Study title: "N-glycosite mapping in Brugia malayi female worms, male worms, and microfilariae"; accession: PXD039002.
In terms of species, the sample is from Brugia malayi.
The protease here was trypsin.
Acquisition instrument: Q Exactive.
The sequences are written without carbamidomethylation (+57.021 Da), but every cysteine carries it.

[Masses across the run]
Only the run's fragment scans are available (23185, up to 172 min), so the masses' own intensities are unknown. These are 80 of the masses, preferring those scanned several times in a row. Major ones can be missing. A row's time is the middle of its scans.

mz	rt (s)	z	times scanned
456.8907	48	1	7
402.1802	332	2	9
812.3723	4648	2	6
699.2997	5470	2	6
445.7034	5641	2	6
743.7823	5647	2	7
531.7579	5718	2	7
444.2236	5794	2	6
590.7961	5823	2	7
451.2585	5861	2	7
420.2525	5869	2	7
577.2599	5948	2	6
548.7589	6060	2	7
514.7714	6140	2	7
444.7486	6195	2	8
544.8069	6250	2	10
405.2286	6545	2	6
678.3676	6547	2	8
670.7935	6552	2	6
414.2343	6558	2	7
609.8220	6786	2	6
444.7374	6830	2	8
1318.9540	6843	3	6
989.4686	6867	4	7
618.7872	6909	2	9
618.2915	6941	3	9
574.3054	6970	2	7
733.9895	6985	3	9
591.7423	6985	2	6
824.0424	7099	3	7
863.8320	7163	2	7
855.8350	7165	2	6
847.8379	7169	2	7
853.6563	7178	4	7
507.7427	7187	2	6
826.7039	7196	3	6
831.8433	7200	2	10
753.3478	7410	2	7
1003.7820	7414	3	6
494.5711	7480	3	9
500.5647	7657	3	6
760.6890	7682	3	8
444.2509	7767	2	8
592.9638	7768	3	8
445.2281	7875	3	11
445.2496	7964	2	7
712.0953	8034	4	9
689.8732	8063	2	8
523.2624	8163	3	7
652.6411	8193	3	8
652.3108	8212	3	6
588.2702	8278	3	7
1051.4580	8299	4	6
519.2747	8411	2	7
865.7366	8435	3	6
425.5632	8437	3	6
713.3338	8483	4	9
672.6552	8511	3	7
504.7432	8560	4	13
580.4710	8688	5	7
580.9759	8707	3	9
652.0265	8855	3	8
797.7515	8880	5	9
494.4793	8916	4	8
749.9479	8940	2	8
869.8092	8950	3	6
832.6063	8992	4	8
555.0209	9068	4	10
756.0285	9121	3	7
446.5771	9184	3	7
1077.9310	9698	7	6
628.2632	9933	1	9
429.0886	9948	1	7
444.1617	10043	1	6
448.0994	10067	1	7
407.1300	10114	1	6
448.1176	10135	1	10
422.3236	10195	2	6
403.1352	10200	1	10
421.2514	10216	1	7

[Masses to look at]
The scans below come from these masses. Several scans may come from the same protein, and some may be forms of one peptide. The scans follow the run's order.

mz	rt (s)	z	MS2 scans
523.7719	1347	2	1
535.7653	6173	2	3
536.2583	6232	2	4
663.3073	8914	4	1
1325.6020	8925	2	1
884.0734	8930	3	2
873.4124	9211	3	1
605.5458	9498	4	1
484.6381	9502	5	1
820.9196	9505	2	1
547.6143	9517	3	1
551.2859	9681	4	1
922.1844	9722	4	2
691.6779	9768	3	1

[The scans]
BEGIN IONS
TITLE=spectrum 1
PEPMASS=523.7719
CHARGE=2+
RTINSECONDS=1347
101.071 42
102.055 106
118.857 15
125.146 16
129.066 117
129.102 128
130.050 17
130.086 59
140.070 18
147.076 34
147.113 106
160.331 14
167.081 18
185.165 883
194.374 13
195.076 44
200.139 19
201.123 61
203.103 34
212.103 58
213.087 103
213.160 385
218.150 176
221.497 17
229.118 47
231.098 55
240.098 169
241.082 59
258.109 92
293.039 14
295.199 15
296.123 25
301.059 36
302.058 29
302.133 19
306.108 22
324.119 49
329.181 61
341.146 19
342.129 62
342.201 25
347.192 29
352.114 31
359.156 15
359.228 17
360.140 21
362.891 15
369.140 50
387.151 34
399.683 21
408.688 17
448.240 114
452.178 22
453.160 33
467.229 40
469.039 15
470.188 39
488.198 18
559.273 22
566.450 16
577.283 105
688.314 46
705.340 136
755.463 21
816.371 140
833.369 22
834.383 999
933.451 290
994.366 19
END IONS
Peak labels: y1 +K (147.113); y2 +A (218.150); y3 +E (347.192); y4 +T (448.240); y5 +E (577.283); y6 +Q (705.340); y7 +E (834.383); y8 +V (933.451); y8^2 (467.229); b2 +IV (213.160); b3 +E (342.201); y1-H2O (129.102); y1-NH3 (130.086); y2-H2O (200.139); y2-NH3 (201.123); y3-H2O (329.181); y5-H2O (559.273); y6-NH3 (688.314); y7-H2O (816.371); y7-H2O^2 (408.688); a2 (185.165); int. ET-CO (203.103); int. ET-H2O (213.087); int. VE (229.118); int. ET (231.098); int. EQ-H2O (240.098); int. EQ (258.109); int. TEA (302.133); int. QET-H2O (341.146); int. ETE-H2O (342.129); int. QET (359.156); int. ETE (360.140); int. EQE-H2O (369.140); int. EQE (387.151); int. EQET (488.198); Imm-Q (101.071); Imm-E (102.055)
Suggested sequence: IVEQETEAK (prob. 99%)
From: Uncharacterized protein (Bm10521, A0A4E9FPK5)

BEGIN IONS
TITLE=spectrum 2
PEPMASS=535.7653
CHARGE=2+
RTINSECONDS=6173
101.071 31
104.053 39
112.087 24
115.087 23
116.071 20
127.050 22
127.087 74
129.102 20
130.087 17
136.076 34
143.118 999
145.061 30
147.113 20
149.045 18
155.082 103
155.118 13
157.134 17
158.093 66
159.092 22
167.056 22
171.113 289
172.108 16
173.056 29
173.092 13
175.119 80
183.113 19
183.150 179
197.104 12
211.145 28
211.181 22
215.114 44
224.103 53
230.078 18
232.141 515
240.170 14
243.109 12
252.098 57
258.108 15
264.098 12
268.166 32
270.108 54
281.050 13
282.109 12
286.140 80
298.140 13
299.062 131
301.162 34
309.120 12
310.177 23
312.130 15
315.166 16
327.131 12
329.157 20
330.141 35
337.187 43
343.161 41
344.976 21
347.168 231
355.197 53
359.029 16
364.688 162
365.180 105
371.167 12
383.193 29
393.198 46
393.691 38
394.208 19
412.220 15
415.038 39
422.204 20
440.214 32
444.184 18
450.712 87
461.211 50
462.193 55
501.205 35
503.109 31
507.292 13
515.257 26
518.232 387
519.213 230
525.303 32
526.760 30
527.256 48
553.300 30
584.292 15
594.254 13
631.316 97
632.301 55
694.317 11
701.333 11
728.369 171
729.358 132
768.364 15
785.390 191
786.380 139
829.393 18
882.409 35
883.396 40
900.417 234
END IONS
Peak labels: y1 +R (175.119); y2 +G (232.141); y3 +D (347.168); y4 +N (461.211); y5 +G (518.232); y6 +I (631.316); y7 +P (728.369); y7^2 (364.688); y8 +G (785.390); y8^2 (393.198); y9 +D (900.417); y9^2 (450.712); b2 +GI (171.113); b3 +D (286.140); b4 +G (343.161); b5 +P (440.214); b6 +I (553.300); y1-NH3 (158.093); y2-NH3 (215.114); y3-H2O (329.157); y3-NH3 (330.141); y4-NH3 (444.184); y5-NH3 (501.205); y8-NH3 (768.364); y9-H2O (882.409); y9-NH3 (883.396); b5-H2O (422.204); a2 (143.118); a4 (315.166); a5 (412.220); a6 (525.303); prec-H2O^2 (526.760); prec-NH3^2 (527.256); int. GP-CO (127.087); int. DG-CO (145.061); int. GP (155.082); int. DG (173.056); int. PI-CO (183.150); int. PI (211.145); int. ND (230.078); int. GPI (268.166); int. DGP (270.108); int. IDGP (383.193); Imm-R-NH3 (112.087)
Suggested sequence: GIDGPIGNDGR (prob. 99%)
From: Bm9021 (Bm1_13015, A0A0J9XNX4)

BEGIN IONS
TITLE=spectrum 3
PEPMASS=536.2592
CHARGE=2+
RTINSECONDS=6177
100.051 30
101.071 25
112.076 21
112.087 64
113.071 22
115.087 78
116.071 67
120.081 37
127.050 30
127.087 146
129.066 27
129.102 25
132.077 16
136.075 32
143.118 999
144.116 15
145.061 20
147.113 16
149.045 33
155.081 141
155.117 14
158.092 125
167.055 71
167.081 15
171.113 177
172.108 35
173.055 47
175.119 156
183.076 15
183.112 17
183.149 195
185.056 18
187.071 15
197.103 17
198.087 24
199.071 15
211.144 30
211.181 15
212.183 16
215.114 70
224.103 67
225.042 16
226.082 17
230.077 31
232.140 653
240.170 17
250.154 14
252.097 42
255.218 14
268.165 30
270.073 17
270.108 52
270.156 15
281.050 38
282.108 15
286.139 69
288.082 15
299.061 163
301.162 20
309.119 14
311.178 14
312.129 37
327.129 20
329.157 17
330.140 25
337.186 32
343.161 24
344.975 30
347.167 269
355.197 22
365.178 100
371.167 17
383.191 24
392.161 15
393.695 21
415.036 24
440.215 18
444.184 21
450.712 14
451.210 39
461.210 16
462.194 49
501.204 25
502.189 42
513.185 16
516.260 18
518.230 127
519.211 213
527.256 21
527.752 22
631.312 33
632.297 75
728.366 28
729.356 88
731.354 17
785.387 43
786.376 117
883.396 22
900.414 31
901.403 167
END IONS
Compared with scan 2, the neutral mass is about 0.99 Da heavier. The peaks in common include scan 2's b2, b3, b4, b5, y1, y2 and y3. Moved by the same mass, divided by the ion's charge: that scan's y4 to 462.194, y5 to 519.211, y6 to 632.297, y7 to 729.356, y7^2 to 365.178.
Peak labels: y1 +R (175.119); y2 +G (232.140); y3 +D (347.167); y4 +N(deam) (462.194); y5 +G (519.211); y6 +I (632.297); y7 +P (729.356); y7^2 (365.178); y8 +G (786.376); y8^2 (393.695); y9 +D (901.403); y9^2 (451.210); b2 +GI (171.113); b3 +D (286.139); b4 +G (343.161); b5 +P (440.215); y1-NH3 (158.092); y2-NH3 (215.114); y3-H2O (329.157); y3-NH3 (330.140); y4-H2O (444.184); y5-H2O (501.204); y5-NH3 (502.189); y9-H2O (883.396); a2 (143.118); prec-H2O^2 (527.256); prec-NH3^2 (527.752); int. GP-CO (127.087); int. DG-CO (145.061); int. GP (155.081); int. DG (173.055); int. PI-CO (183.149); int. PI (211.144); int. GPI (268.165); int. DGP (270.108); int. GN(deam)D (288.082); int. IDGP (383.191); Imm-R-NH3 (112.087)
Suggested sequence: GIDGPIGN(deam)DGR (prob. 95%)
From: Bm9021 (Bm1_13015, A0A0J9XNX4)

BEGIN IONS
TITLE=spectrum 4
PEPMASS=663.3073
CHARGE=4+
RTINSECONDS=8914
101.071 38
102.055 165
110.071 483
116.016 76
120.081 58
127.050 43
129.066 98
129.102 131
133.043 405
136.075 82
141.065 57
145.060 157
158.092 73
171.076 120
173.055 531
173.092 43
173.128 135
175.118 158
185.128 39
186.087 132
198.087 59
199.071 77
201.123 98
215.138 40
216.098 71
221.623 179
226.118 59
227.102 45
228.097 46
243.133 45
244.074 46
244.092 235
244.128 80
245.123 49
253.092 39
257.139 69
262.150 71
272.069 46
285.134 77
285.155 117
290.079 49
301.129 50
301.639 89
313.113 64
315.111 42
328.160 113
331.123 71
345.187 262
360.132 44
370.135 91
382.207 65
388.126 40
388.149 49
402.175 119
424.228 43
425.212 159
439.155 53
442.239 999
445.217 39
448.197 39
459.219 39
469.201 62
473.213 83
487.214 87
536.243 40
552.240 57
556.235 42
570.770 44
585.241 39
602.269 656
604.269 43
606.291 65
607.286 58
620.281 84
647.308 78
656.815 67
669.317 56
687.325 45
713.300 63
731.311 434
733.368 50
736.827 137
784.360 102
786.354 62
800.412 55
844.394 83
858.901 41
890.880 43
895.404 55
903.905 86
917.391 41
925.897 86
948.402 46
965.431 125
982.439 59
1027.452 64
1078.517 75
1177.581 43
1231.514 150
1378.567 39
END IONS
Peak labels: y1 +R (175.118); y3 +P(ox)G (345.187); y4 +P (442.239); y4^2 (221.623); y5 +C (602.269); y5^2 (301.639); y6 +E (731.311); y7 +I (844.394); y11 (1231.514); y16^2 (925.897); y17^2 +L (982.439); b2 +DG (173.055); b3 +A (244.092); b4 +S (331.123); b5 +G (388.149); b6 +V (487.214); b8 +SL (687.325); b9 +L (800.412); b18^2 (903.905); y1-NH3 (158.092); y3-NH3 (328.160); y4-H2O (424.228); y4-NH3 (425.212); y5-NH3 (585.241); y6-H2O (713.300); y16-NH3^2 (917.391); b4-H2O (313.113); b5-H2O (370.135); b6-H2O (469.201); b7-H2O (556.235); b8-H2O (669.317); a2 (145.060); a3 (216.098); a6 (459.219); int. GA-CO (101.071); int. GA (129.066); int. P(ox)G (171.076); int. AT (173.092); int. SL-CO (173.128); int. LA (185.128); int. SL (201.123); int. IE-CO (215.138); int. SGV-H2O (226.118); int. P(ox)GG (228.097); int. IE (243.133); int. SGV (244.128); int. HF-CO (257.139); int. EC-H2O (272.069); int. HF (285.134); int. EC (290.079); int. YH (301.129); int. P(ox)GGC (388.126); int. TYH (402.175); int. YHF (448.197); int. ATYH (473.213); Imm-E (102.055); Imm-H (110.071); Imm-F (120.081); Imm-C(cam) (133.043); Imm-Y (136.075)
Suggested sequence: DGASGVSLLATYHFP(ox)GGCIECPP(ox)GR (prob. 70%)
From: Bm9021 (Bm1_13015, A0A0J9XNX4), if the peptide is right

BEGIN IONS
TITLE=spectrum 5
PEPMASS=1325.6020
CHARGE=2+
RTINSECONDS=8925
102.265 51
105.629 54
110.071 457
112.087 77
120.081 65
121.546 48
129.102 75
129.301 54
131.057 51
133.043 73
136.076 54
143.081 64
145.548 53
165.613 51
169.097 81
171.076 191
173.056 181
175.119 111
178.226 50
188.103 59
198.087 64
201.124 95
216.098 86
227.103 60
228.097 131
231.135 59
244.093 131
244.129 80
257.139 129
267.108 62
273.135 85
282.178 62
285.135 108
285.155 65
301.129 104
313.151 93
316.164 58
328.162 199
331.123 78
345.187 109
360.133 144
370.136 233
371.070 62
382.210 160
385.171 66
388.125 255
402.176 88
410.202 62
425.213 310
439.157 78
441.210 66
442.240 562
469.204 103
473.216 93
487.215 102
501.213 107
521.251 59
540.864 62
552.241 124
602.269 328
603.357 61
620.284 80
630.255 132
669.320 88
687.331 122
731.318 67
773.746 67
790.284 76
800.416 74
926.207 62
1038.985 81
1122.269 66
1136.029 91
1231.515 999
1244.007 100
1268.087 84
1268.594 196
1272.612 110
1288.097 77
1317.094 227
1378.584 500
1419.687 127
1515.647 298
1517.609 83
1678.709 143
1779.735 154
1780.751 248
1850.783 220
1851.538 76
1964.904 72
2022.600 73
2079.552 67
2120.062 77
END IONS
Peak labels: y1 +R (175.119); y3 +P(ox)G (345.187); y4 +P (442.240); y5 +C (602.269); y6 +E (731.318); y11 (1231.515); y12 +F (1378.584); y13 +H (1515.647); y14 +Y (1678.709); y15 +T (1779.735); y16 +A (1850.783); y18^2 +LL (1038.985); y24^2 (1268.087); b2 +DG (173.056); b3 +A (244.093); b4 +S (331.123); b6 +GV (487.215); b8 +SL (687.331); b9 +L (800.416); b13 (1272.612); b14 +F (1419.687); y3-NH3 (328.162); y4-NH3 (425.213); b5-H2O (370.136); b6-H2O (469.204); b8-H2O (669.320); a3 (216.098); prec-NH3^2 (1317.094); int. P(ox)G-CO (143.081); int. P(ox)G (171.076); int. SL (201.124); int. P(ox)GG (228.097); int. SGV (244.129); int. HF-CO (257.139); int. YH-CO (273.135); int. HF (285.135); int. YH (301.129); int. P(ox)GGC (388.125); int. TYH (402.176); int. ATYH (473.216); int. P(ox)GGCI (501.213); int. P(ox)GGCIE (630.255); Imm-H (110.071); Imm-R-NH3 (112.087); Imm-F (120.081); Imm-C(cam) (133.043); Imm-Y (136.076); y24^2 isotope (1268.594); y15 isotope (1780.751)
Suggested sequence: DGASGVSLLATYHFP(ox)GGCIECPP(ox)GR (prob. 70%)
From: Bm9021 (Bm1_13015, A0A0J9XNX4), if the peptide is right

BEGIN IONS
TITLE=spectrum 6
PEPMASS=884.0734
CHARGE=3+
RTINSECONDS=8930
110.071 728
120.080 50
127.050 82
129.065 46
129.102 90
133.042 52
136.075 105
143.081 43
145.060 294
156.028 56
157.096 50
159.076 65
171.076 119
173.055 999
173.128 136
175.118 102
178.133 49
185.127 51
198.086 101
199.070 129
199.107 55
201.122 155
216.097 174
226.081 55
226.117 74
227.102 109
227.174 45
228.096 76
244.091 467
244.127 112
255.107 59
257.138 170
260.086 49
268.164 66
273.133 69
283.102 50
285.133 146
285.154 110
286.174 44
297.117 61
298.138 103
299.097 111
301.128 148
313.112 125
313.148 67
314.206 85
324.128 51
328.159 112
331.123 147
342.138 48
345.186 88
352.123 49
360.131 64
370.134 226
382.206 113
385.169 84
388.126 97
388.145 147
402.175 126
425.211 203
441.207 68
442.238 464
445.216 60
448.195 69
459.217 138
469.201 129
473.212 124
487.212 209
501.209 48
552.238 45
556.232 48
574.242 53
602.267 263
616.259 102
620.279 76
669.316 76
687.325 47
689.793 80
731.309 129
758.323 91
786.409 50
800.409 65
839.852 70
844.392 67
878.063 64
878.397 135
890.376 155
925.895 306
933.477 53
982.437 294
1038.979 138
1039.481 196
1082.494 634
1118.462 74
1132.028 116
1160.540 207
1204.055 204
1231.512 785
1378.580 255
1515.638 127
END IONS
Peak labels: y1 +R (175.118); y3 +P(ox)G (345.186); y4 +P (442.238); y5 +C (602.267); y6 +E (731.309); y7 +I (844.392); y10 +GGC (1118.462); y11 +P(ox) (1231.512); y11^2 (616.259); y12 +F (1378.580); y12^2 (689.793); y13 +H (1515.638); y13^2 (758.323); y14^2 +Y (839.852); y15^2 +T (890.376); y16^2 +A (925.895); y17^2 +L (982.437); y18^2 +L (1038.979); y19^2 +S (1082.494); y20^2 +V (1132.028); y21^2 +G (1160.540); y22^2 +S (1204.055); b2 +DG (173.055); b3 +A (244.091); b4 +S (331.123); b5 +G (388.145); b6 +V (487.212); b7 +S (574.242); b8 +L (687.325); b9 +L (800.409); y3-NH3 (328.159); y4-NH3 (425.211); b3-H2O (226.081); b4-H2O (313.112); b5-H2O (370.134); b6-H2O (469.201); b7-H2O (556.232); b8-H2O (669.316); a2 (145.060); a3 (216.097); a6 (459.217); prec-H2O^3 (878.063); prec-NH3^3 (878.397); int. GA (129.065); int. GV-CO (129.102); int. P(ox)G-CO (143.081); int. GV (157.096); int. AS (159.076); int. P(ox)G (171.076); int. SL-CO (173.128); int. LA (185.127); int. SL (201.122); int. SGV-H2O (226.117); int. LL (227.174); int. P(ox)GG (228.096); int. SGV (244.127); int. HF-CO (257.138); int. LAT-H2O (268.164); int. YH-CO (273.133); int. HF (285.133); int. LAT (286.174); int. YH (301.128); int. SLL (314.206); int. P(ox)GGC (388.126); int. TYH (402.175); int. YHF (448.195); int. ATYH (473.212); int. P(ox)GGCI (501.209); Imm-H (110.071); Imm-F (120.080); Imm-C(cam) (133.042); Imm-Y (136.075); y18^2 isotope (1039.481)
Suggested sequence: DGASGVSLLATYHFP(ox)GGCIECPP(ox)GR (prob. 75%)
From: Bm9021 (Bm1_13015, A0A0J9XNX4), if the peptide is right

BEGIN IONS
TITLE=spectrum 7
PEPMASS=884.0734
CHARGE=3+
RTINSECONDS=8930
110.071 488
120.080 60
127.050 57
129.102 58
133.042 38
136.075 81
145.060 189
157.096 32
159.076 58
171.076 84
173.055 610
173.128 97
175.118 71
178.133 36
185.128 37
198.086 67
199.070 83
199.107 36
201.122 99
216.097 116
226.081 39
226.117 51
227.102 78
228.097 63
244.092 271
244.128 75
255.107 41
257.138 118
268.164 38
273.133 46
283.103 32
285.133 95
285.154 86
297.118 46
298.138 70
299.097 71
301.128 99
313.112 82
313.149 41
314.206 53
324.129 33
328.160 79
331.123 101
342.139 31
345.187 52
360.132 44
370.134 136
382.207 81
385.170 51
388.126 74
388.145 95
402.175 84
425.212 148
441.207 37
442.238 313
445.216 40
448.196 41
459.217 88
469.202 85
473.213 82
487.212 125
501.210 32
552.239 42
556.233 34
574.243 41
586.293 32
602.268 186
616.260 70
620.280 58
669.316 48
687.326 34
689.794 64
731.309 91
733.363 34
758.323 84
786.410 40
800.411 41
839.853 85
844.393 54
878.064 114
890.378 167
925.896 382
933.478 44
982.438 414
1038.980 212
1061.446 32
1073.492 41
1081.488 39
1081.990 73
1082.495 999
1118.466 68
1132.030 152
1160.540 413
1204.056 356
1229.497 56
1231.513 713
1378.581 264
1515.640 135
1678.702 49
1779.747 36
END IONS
Peak labels: y1 +R (175.118); y3 +P(ox)G (345.187); y4 +P (442.238); y5 +C (602.268); y6 +E (731.309); y7 +I (844.393); y9 +GC (1061.446); y10 +G (1118.466); y11 +P(ox) (1231.513); y11^2 (616.260); y12 +F (1378.581); y12^2 (689.794); y13 +H (1515.640); y13^2 (758.323); y14 +Y (1678.702); y14^2 (839.853); y15 +T (1779.747); y15^2 (890.378); y16^2 +A (925.896); y17^2 +L (982.438); y18^2 +L (1038.980); y19^2 +S (1082.495); y20^2 +V (1132.030); y21^2 +G (1160.540); y22^2 +S (1204.056); b2 +DG (173.055); b3 +A (244.092); b4 +S (331.123); b5 +G (388.145); b6 +V (487.212); b7 +S (574.243); b8 +L (687.326); b9 +L (800.411); y3-NH3 (328.160); y4-NH3 (425.212); y19-H2O^2 (1073.492); b3-H2O (226.081); b4-H2O (313.112); b5-H2O (370.134); b6-H2O (469.202); b7-H2O (556.233); b8-H2O (669.316); a2 (145.060); a3 (216.097); a6 (459.217); prec-H2O^3 (878.064); int. GV-CO (129.102); int. GV (157.096); int. AS (159.076); int. P(ox)G (171.076); int. SL-CO (173.128); int. LA (185.128); int. SL (201.122); int. SGV-H2O (226.117); int. P(ox)GG (228.097); int. SGV (244.128); int. HF-CO (257.138); int. YH-CO (273.133); int. HF (285.133); int. YH (301.128); int. SLL (314.206); int. P(ox)GGC (388.126); int. TYH (402.175); int. YHF (448.196); int. ATYH (473.213); int. P(ox)GGCI (501.210); Imm-H (110.071); Imm-F (120.080); Imm-C(cam) (133.042); Imm-Y (136.075)
Suggested sequence: DGASGVSLLATYHFP(ox)GGCIECPP(ox)GR (prob. 75%)
From: Bm9021 (Bm1_13015, A0A0J9XNX4), if the peptide is right

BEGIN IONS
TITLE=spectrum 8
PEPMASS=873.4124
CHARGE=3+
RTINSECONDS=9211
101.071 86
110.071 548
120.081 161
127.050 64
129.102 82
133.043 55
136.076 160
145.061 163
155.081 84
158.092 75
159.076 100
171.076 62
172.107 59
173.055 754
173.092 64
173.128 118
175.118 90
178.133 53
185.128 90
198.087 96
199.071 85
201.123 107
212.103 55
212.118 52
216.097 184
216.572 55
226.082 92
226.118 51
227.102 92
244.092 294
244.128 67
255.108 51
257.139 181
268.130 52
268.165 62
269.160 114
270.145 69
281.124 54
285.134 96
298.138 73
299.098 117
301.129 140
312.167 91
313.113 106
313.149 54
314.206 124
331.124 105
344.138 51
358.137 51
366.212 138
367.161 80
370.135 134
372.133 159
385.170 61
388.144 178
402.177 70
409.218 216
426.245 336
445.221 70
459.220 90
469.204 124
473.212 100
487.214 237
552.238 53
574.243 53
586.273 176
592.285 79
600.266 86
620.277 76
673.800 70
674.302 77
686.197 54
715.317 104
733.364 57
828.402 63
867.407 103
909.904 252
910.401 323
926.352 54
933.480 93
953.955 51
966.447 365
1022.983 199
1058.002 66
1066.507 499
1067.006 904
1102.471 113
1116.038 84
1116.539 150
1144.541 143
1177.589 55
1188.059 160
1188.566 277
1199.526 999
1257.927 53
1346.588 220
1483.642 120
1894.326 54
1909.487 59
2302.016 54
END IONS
Peak labels: y1 +R (175.118); y4 +PPG (426.245); y5 +C (586.273); y6 +E (715.317); y7 +I (828.402); y10 +GGC (1102.471); y11 +P (1199.526); y11^2 (600.266); y12 +F (1346.588); y12^2 (673.800); y13 +H (1483.642); y16^2 +ATY (909.904); y17^2 +L (966.447); y18^2 +L (1022.983); y19^2 +S (1066.507); y20^2 +V (1116.038); y21^2 +G (1144.541); y22^2 +S (1188.059); b2 +DG (173.055); b3 +A (244.092); b4 +S (331.124); b5 +G (388.144); b6 +V (487.214); b7 +S (574.243); y1-NH3 (158.092); y3-NH3 (312.167); y4-NH3 (409.218); b3-H2O (226.082); b4-H2O (313.113); b5-H2O (370.135); b6-H2O (469.204); a2 (145.061); a3 (216.097); a6 (459.220); prec-H2O^3 (867.407); int. PG (155.081); int. AS (159.076); int. AT (173.092); int. SL-CO (173.128); int. LA (185.128); int. SL (201.123); int. PGG (212.103); int. SGV-H2O (226.118); int. SGV (244.128); int. HF-CO (257.139); int. HF (285.134); int. YH (301.129); int. SLL (314.206); int. PGGC (372.133); int. TYH (402.177); int. ATYH (473.212); Imm-H (110.071); Imm-F (120.081); Imm-C(cam) (133.043); Imm-Y (136.076); y12^2 isotope (674.302); y16^2 isotope (910.401); y19^2 isotope (1067.006); y20^2 isotope (1116.539); y22^2 isotope (1188.566)
Suggested sequence: DGASGVSLLATYHFPGGCIECPPGR (prob. 99%)
From: Bm9021 (Bm1_13015, A0A0J9XNX4)

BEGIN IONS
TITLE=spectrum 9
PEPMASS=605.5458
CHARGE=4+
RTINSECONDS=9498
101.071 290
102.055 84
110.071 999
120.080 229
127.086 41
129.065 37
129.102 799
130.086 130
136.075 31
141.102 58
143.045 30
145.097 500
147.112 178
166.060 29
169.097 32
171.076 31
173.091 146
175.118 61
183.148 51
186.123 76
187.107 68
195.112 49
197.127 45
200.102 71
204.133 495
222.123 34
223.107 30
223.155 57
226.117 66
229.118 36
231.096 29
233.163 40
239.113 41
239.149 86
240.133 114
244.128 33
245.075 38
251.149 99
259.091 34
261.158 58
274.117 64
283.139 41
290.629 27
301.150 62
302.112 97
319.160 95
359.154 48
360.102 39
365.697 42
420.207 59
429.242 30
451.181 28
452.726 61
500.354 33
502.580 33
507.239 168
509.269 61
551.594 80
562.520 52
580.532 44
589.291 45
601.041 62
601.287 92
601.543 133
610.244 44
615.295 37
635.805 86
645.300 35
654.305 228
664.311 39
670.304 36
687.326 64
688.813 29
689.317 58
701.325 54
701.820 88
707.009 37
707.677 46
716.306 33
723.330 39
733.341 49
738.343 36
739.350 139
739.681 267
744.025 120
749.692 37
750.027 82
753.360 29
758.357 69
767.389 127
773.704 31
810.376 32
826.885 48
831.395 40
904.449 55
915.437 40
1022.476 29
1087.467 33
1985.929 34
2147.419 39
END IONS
Peak labels: y1 +K (147.112); y2 +G (204.133); y3 +D (319.160); y4 +T (420.207); y5 +S (507.239); y6 +F (654.305); y7 +L (767.389); y8 +H (904.449); y8^2 (452.726); y9^2 +L (509.269); y12^2 +DDE (688.813); y14^2 +DK (810.376); y17^3 +EEL (664.311); y18^3 +K (707.009); y19^3 +Q (749.692); y19^4 (562.520); b2 +TA (173.091); b3 +Q (301.150); b4 +K (429.242); b6 +EE (687.326); b8 +LD (915.437); b12^2 (701.820); b13^2 +L (758.357); b14^2 +H (826.885); b14^3 (551.594); b15^3 +L (589.291); b19^3 (739.350); y1-H2O (129.102); y1-NH3 (130.086); y2-H2O (186.123); y2-NH3 (187.107); b3-H2O (283.139); b6-NH3 (670.304); a2 (145.097); prec-H2O^4 (601.041); prec-NH3^4 (601.287); int. AQ (200.102); int. LH-CO (223.155); int. LD (229.118); int. EE-CO (231.096); int. LF-CO (233.163); int. DK (244.128); int. DE (245.075); int. LH (251.149); int. EE (259.091); int. LF (261.158); int. DKD (359.154); int. DDE (360.102); int. FSTD (451.181); Imm-Q (101.071); Imm-E (102.055); Imm-H (110.071); Imm-F (120.080); prec-NH3^4 isotope (601.543); b19^3 isotope (739.681); y19^3 isotope (750.027)
Suggested sequence: TAQKEELDKDDELHLFSTDGK (prob. 99%)
From: Uncharacterized protein (Bm10521, A0A4E9FPK5)

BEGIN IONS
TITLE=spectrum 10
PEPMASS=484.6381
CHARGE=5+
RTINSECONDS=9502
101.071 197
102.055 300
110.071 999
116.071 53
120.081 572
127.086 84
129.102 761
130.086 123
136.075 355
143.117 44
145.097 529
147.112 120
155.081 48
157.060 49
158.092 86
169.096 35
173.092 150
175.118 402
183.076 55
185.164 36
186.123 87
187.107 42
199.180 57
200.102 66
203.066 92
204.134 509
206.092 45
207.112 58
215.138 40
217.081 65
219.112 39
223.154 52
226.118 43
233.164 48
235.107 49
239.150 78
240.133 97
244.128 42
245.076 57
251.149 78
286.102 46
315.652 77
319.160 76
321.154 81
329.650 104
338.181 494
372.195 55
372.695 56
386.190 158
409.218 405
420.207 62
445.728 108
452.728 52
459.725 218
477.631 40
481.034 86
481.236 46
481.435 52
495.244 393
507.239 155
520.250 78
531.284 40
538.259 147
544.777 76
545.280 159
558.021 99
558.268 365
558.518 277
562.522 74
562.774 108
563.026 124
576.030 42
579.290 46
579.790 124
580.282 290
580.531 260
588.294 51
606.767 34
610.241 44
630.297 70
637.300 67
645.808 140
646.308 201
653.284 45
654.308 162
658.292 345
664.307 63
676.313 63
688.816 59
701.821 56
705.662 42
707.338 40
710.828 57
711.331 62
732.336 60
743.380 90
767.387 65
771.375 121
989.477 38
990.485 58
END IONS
The same neutral mass as scan 9, in a different charge state and at about the same time. The peaks in common include that scan's y3, y4, y5, y6, y7, y8^2, y12^2 and y17^3.
Peak labels: y1 +K (147.112); y2 +G (204.134); y3 +D (319.160); y4 +T (420.207); y5 +S (507.239); y6 +F (654.308); y7 +L (767.387); y8^2 +H (452.728); y12^2 (688.816); y17^3 (664.307); b2 +TA (173.092); b10^2 (579.790); b11^2 +D (637.300); b12^2 +E (701.821); y1-H2O (129.102); y1-NH3 (130.086); y2-H2O (186.123); y2-NH3 (187.107); b2-H2O (155.081); a2 (145.097); prec-H2O^5 (481.034); prec-NH3^5 (481.236); Imm-Q (101.071); Imm-E (102.055); Imm-H (110.071); Imm-F (120.081); prec-NH3^5 isotope (481.435)
Suggested sequence: TAQKEELDKDDELHLFSTDGK (prob. 99%)
From: Uncharacterized protein (Bm10521, A0A4E9FPK5)

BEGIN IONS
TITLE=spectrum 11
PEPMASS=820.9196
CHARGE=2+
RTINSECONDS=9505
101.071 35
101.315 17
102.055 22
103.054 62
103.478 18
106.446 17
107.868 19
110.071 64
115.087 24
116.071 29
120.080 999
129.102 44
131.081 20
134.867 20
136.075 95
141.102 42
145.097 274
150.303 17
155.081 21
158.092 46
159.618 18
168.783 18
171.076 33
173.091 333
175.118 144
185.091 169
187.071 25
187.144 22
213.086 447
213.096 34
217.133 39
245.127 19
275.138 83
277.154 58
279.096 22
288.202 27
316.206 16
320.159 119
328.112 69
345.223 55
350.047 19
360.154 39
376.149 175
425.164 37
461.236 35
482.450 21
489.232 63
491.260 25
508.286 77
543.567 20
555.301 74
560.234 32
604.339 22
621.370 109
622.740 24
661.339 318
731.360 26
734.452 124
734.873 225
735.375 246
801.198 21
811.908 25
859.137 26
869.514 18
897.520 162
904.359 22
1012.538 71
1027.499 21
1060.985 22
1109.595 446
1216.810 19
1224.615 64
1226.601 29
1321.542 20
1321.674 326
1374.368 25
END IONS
Peak labels: y1 +R (175.118); y2 +L (288.202); y3 +G (345.223); y4 +Y (508.286); y5 +I (621.370); y6 +L (734.452); y7 +Y (897.520); y8 +D (1012.538); y9 +P (1109.595); y9^2 (555.301); y10 +D (1224.615); y11 +P (1321.674); y11^2 (661.339); y12^2 +F (734.873); b2 +TA (173.091); b3 +F (320.159); y1-NH3 (158.092); y4-NH3 (491.260); y5-NH3 (604.339); b2-H2O (155.081); a2 (145.097); prec-H2O^2 (811.908); int. PD-CO (185.091); int. PD (213.086); int. FP-CO (217.133); int. FP (245.127); int. YL (277.154); int. DY (279.096); int. DPD (328.112); int. FPD (360.154); int. PDY (376.149); int. PDPD (425.164); int. PDYL (489.232); Imm-F (120.080); Imm-Y (136.075); y12^2 isotope (735.375)
Suggested sequence: TAFPDPDYLIYGLR (prob. 99%)
From: Uncharacterized protein (Bm10521, A0A4E9FPK5)

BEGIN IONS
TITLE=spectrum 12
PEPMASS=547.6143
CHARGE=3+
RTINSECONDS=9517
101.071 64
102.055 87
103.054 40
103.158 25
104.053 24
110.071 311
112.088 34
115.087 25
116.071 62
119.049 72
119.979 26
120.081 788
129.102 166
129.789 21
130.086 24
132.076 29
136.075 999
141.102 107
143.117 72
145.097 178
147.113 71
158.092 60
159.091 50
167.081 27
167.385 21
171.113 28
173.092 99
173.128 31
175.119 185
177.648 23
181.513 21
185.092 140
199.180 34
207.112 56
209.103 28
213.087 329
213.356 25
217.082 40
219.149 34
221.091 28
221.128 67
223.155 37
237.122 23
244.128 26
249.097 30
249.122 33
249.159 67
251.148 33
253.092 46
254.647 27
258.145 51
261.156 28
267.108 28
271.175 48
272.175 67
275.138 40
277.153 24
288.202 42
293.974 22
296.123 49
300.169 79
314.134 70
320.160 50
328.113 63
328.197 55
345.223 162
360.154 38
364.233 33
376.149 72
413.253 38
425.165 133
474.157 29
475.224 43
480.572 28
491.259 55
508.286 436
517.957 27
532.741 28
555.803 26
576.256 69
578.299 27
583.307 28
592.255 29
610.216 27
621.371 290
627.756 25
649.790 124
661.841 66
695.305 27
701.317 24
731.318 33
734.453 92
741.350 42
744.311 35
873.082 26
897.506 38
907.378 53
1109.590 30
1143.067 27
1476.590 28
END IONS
The same neutral mass as scan 11, at another charge and at about the same time. Shared peaks include scan 11's y1, y2, y3, y4, y5, y6, y7 and y9.
Peak labels: y1 +R (175.119); y2 +L (288.202); y3 +G (345.223); y4 +Y (508.286); y4^2 (254.647); y5 +I (621.371); y6 +L (734.453); y7 +Y (897.506); y9 +PD (1109.590); b2 +TA (173.092); b3 +F (320.160); b7 (744.311); b8 +Y (907.378); y1-NH3 (158.092); y2-NH3 (271.175); y3-NH3 (328.197); y4-NH3 (491.259); a2 (145.097); int. GL-CO (143.117); int. GL (171.113); int. PD-CO (185.092); int. PD (213.087); int. YG (221.091); int. YL-CO (249.159); int. YL (277.153); int. DPD (328.113); int. FPD (360.154); int. PDY (376.149); int. PDPD (425.165); int. PDPDYL (701.317); Imm-R-NH3 (112.088); Imm-F (120.081); Imm-Y (136.075)
Suggested sequence: TAFPDPDYLIYGLR (prob. 99%)
From: Uncharacterized protein (Bm10521, A0A4E9FPK5)

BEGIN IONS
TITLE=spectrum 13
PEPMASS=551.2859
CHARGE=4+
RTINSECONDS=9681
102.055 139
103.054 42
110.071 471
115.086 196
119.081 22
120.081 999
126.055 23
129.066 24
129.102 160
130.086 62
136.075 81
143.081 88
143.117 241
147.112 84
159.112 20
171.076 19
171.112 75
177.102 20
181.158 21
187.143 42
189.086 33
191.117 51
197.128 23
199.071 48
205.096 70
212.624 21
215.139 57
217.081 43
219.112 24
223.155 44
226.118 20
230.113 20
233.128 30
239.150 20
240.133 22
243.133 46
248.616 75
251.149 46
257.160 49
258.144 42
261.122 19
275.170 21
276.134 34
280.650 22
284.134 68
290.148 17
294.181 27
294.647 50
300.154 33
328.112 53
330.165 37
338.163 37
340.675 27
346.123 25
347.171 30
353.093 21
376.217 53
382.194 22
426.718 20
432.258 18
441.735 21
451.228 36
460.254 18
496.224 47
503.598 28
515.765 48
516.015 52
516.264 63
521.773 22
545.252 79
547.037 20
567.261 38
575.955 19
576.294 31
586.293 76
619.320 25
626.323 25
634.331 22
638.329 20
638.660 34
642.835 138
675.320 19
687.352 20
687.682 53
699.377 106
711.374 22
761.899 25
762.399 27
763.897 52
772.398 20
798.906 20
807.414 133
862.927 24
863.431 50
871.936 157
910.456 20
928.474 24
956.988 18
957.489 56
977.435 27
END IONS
Peak labels: y1 +K (147.112); y2 +Q (275.170); y3 +T (376.217); y8^2 (521.773); y9^2 +E (586.293); y10^2 +I (642.835); y11^2 +I (699.377); y12^2 +E (763.897); y13^2 +S (807.414); y14^2 +E (871.936); y15^2 +I (928.474); y15^3 (619.320); y16^2 +G (956.988); y16^3 (638.329); y17^3 +F (687.352); y17^4 (515.765); b2 +AA (143.081); b3 +F (290.148); b4 +G (347.171); b5 +I (460.254); y1-H2O (129.102); y1-NH3 (130.086); y2-H2O (257.160); y2-NH3 (258.144); y13-NH3^2 (798.906); y14-H2O^2 (862.927); a2 (115.086); a5 (432.258); int. GI-CO (143.117); int. GI (171.112); int. FG-CO (177.102); int. ES-CO (189.086); int. AF-CO (191.117); int. ES-H2O (199.071); int. FG (205.096); int. IE-CO (215.139); int. ES (217.081); int. AF (219.112); int. TQ (230.113); int. IE (243.133); int. AFG (276.134); int. GIE (300.154); int. ESE-H2O (328.112); int. IES (330.165); int. ESE (346.123); Imm-E (102.055); Imm-H (110.071); Imm-F (120.081); y17^4 isotope (516.015); y17^4 2nd isotope (516.264); y16^3 isotope (638.660)
Suggested sequence: AAFGIESEIIERPEFHTQK (prob. 99%)
From: Uncharacterized protein (Bm10521, A0A4E9FPK5)

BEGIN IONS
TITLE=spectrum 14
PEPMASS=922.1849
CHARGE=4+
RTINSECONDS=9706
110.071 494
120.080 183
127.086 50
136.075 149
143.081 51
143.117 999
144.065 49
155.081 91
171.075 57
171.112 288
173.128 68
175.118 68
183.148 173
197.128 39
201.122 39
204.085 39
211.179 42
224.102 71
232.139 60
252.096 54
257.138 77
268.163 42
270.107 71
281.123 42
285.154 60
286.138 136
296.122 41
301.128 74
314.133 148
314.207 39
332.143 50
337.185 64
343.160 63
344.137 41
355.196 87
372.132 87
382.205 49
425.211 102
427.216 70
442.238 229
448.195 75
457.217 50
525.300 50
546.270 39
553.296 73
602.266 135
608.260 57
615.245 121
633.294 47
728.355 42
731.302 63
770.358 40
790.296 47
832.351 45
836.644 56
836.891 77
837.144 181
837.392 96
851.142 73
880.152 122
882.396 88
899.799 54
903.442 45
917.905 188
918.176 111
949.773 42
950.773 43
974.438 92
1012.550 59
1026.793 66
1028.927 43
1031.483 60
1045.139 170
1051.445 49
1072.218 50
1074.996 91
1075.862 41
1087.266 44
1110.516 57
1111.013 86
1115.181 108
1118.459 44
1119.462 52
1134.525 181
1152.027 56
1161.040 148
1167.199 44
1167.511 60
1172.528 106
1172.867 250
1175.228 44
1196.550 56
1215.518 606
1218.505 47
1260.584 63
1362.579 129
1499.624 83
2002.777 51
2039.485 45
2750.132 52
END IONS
Peak labels: y1 +R (175.118); y2 +G (232.139); y4 +PP(ox) (442.238); y5 +C (602.266); y6 +E (731.302); y10 (1118.459); y11 +P (1215.518); y11^2 (608.260); y12 +F (1362.579); y13 +H (1499.624); y16^2 +ATY (917.905); y17^2 +L (974.438); y27^3 (949.773); y30^3 +GND (1045.139); y32^3 +PI (1115.181); y34^3 +DG (1172.528); b2 +GI (171.112); b3 +D (286.138); b4 +G (343.160); b6 +PI (553.296); b12 (1167.511); y4-NH3 (425.211); a2 (143.117); a6 (525.300); int. GP-CO (127.086); int. P(ox)G-CO (143.081); int. GP (155.081); int. P(ox)G (171.075); int. SL-CO (173.128); int. SL (201.122); int. GPI (268.163); int. DGP (270.107); int. IGN (285.154); int. YH (301.128); int. SLL (314.207); int. PGGC (372.132); int. PIGN (382.205); int. YHF (448.195); Imm-H (110.071); Imm-F (120.080); Imm-Y (136.075); y10 isotope (1119.462); y34^3 isotope (1172.867)
Suggested sequence: GIDGPIGNDGRDGASGVSLLATYHFPGGCIECPP(ox)GR (prob. 35%)
From: Bm9021 (Bm1_13015, A0A0J9XNX4), if the peptide is right

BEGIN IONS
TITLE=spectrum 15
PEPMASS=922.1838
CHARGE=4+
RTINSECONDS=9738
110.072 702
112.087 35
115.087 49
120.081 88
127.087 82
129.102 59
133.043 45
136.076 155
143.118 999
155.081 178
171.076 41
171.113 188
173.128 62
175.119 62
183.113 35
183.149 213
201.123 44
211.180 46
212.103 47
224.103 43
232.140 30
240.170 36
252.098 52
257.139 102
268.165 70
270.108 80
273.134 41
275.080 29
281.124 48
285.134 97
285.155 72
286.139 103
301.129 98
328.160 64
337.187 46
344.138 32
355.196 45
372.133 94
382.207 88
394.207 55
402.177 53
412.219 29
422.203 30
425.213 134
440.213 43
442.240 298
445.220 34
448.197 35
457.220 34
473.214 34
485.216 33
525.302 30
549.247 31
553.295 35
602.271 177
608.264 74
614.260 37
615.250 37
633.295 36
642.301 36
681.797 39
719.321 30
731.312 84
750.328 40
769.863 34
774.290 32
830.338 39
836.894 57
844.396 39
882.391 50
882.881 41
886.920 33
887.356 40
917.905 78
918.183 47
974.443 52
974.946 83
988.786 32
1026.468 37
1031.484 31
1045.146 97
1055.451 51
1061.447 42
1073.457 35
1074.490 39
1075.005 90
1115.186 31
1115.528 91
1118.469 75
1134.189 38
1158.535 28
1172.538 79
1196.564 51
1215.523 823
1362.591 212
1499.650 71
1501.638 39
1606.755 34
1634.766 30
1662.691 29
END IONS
Relative to scan 2, this peptide measures about 2615.19 Da heavier. Recurring here: scan 2's b2, b3, b5, b6, y1 and y2.
Peak labels: y1 +R (175.119); y2 +G (232.140); y4 +PP(ox) (442.240); y5 +C (602.271); y6 +E (731.312); y7 +I (844.396); y9 +GC (1061.447); y10 +G (1118.469); y11 +P (1215.523); y11^2 (608.264); y12 +F (1362.591); y12^2 (681.797); y13 +H (1499.650); y13^2 (750.328); y15^2 +TY (882.391); y16^2 +A (917.905); y17^2 +L (974.443); y30^3 (1045.146); y32^3 +PI (1115.186); y33^3 +G (1134.189); y34^3 +D (1172.538); b2 +GI (171.113); b3 +D (286.139); b5 +GP (440.213); b6 +I (553.295); b17^2 (769.863); y3-NH3 (328.160); y4-NH3 (425.213); y20-NH3^2 (1115.528); b5-H2O (422.203); a2 (143.118); a5 (412.219); a6 (525.302); int. GP-CO (127.087); int. GP (155.081); int. P(ox)G (171.076); int. SL-CO (173.128); int. SL-H2O (183.113); int. SL (201.123); int. PGG (212.103); int. HF-CO (257.139); int. GPI (268.165); int. DGP (270.108); int. YH-CO (273.134); int. GGC (275.080); int. HF (285.134); int. IGN (285.155); int. YH (301.129); int. PGGC (372.133); int. PIGN (382.207); int. TYH (402.177); int. YHF (448.197); int. ATYH (473.214); int. PGGCI (485.216); int. TYHF (549.247); int. PGGCIE (614.260); Imm-H (110.072); Imm-R-NH3 (112.087); Imm-F (120.081); Imm-C(cam) (133.043); Imm-Y (136.076); y17^2 isotope (974.946)
Suggested sequence: GIDGPIGNDGRDGASGVSLLATYHFPGGCIECPP(ox)GR (prob. 70%)
From: Bm9021 (Bm1_13015, A0A0J9XNX4), if the peptide is right

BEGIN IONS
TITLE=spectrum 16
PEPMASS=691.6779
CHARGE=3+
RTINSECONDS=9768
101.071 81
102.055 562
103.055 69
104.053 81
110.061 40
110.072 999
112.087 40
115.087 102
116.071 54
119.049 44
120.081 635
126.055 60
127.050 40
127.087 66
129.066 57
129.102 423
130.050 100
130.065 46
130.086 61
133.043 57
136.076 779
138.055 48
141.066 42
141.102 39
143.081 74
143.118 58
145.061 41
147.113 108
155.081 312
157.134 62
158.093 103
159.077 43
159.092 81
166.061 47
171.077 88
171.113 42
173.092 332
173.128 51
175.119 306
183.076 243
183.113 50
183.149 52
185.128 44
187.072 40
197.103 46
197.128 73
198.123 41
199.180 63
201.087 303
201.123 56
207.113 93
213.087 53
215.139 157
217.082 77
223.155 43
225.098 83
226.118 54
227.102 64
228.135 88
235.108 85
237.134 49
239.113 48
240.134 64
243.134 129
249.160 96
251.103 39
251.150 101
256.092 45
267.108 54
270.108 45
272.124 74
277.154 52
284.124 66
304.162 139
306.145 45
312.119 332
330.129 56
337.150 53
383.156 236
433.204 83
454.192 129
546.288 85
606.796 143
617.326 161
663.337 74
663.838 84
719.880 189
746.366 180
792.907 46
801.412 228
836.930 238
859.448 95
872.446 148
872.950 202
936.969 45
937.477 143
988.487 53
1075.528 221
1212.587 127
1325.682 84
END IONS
Peak labels: y1 +R (175.119); y2 +E (304.162); y3 +E (433.204); y4 +I (546.288); y5 +A (617.326); y6 +E (746.366); y7 +I (859.448); y8 +E (988.487); y9 +S (1075.528); y10 +H (1212.587); y10^2 (606.796); y11^2 +L (663.337); y12^2 +I (719.880); y13^2 +Y (801.412); y14^2 +A (836.930); y15^2 +A (872.446); y16^2 +E (936.969); b2 +EA (201.087); b3 +E (330.129); y1-NH3 (158.093); b2-H2O (183.076); b3-H2O (312.119); b4-H2O (383.156); b5-H2O (454.192); a1 (102.055); a2 (173.092); int. AA-CO (115.087); int. AA (143.081); int. AI-CO (157.134); int. AI (185.128); int. HS-CO (197.103); int. AY-CO (207.113); int. EI-CO (215.139); int. SE (217.082); int. LH-CO (223.155); int. HS (225.098); int. AY (235.108); int. EI (243.134); int. YI-CO (249.160); int. LH (251.150); int. AEA (272.124); int. YI (277.154); int. AAY (306.145); Imm-H (110.072); Imm-R-NH3 (112.087); Imm-Y (136.076); y11^2 isotope (663.838); y15^2 isotope (872.950)
Suggested sequence: EAEAAYILHSEIEAIEER (prob. 99%)
From: Uncharacterized protein (Bm10521, A0A4E9FPK5)

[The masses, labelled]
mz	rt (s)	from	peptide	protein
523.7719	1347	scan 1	IVEQETEAK	Uncharacterized protein (A0A4E9FPK5)
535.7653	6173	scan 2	GIDGPIGNDGR	Bm9021 (A0A0J9XNX4)
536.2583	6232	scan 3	GIDGPIGN(deam)DGR	Bm9021 (A0A0J9XNX4)
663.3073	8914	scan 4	DGASGVSLLATYHFP(ox)GGCIECPP(ox)GR (uncertain)	Bm9021 (A0A0J9XNX4), if the peptide is right
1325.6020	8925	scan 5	DGASGVSLLATYHFP(ox)GGCIECPP(ox)GR (uncertain)	Bm9021 (A0A0J9XNX4), if the peptide is right
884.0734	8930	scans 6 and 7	DGASGVSLLATYHFP(ox)GGCIECPP(ox)GR (uncertain)	Bm9021 (A0A0J9XNX4), if the peptide is right
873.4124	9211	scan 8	DGASGVSLLATYHFPGGCIECPPGR	Bm9021 (A0A0J9XNX4)
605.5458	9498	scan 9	TAQKEELDKDDELHLFSTDGK	Uncharacterized protein (A0A4E9FPK5)
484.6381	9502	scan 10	TAQKEELDKDDELHLFSTDGK	Uncharacterized protein (A0A4E9FPK5)
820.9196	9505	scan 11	TAFPDPDYLIYGLR	Uncharacterized protein (A0A4E9FPK5)
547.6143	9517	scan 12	TAFPDPDYLIYGLR	Uncharacterized protein (A0A4E9FPK5)
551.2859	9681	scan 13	AAFGIESEIIERPEFHTQK	Uncharacterized protein (A0A4E9FPK5)
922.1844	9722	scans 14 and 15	GIDGPIGNDGRDGASGVSLLATYHFPGGCIECPP(ox)GR (uncertain)	Bm9021 (A0A0J9XNX4), if the peptide is right
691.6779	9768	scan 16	EAEAAYILHSEIEAIEER	Uncharacterized protein (A0A4E9FPK5)

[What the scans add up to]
- Scans 1, 9, 10, 11, 12, 13 and 16: 5 peptides of Uncharacterized protein (Bm10521, A0A4E9FPK5). These scans cover residues 30-43, 326-346, 787-804, 823-841 and 921-929 of its 992 residues.
- Scans 2, 3 and 8: 2 peptides of Bm9021 (Bm1_13015, A0A0J9XNX4). These scans cover residues 112-147 of its 291 residues. Scans 4, 5, 6, 7, 14 and 15 may belong here too.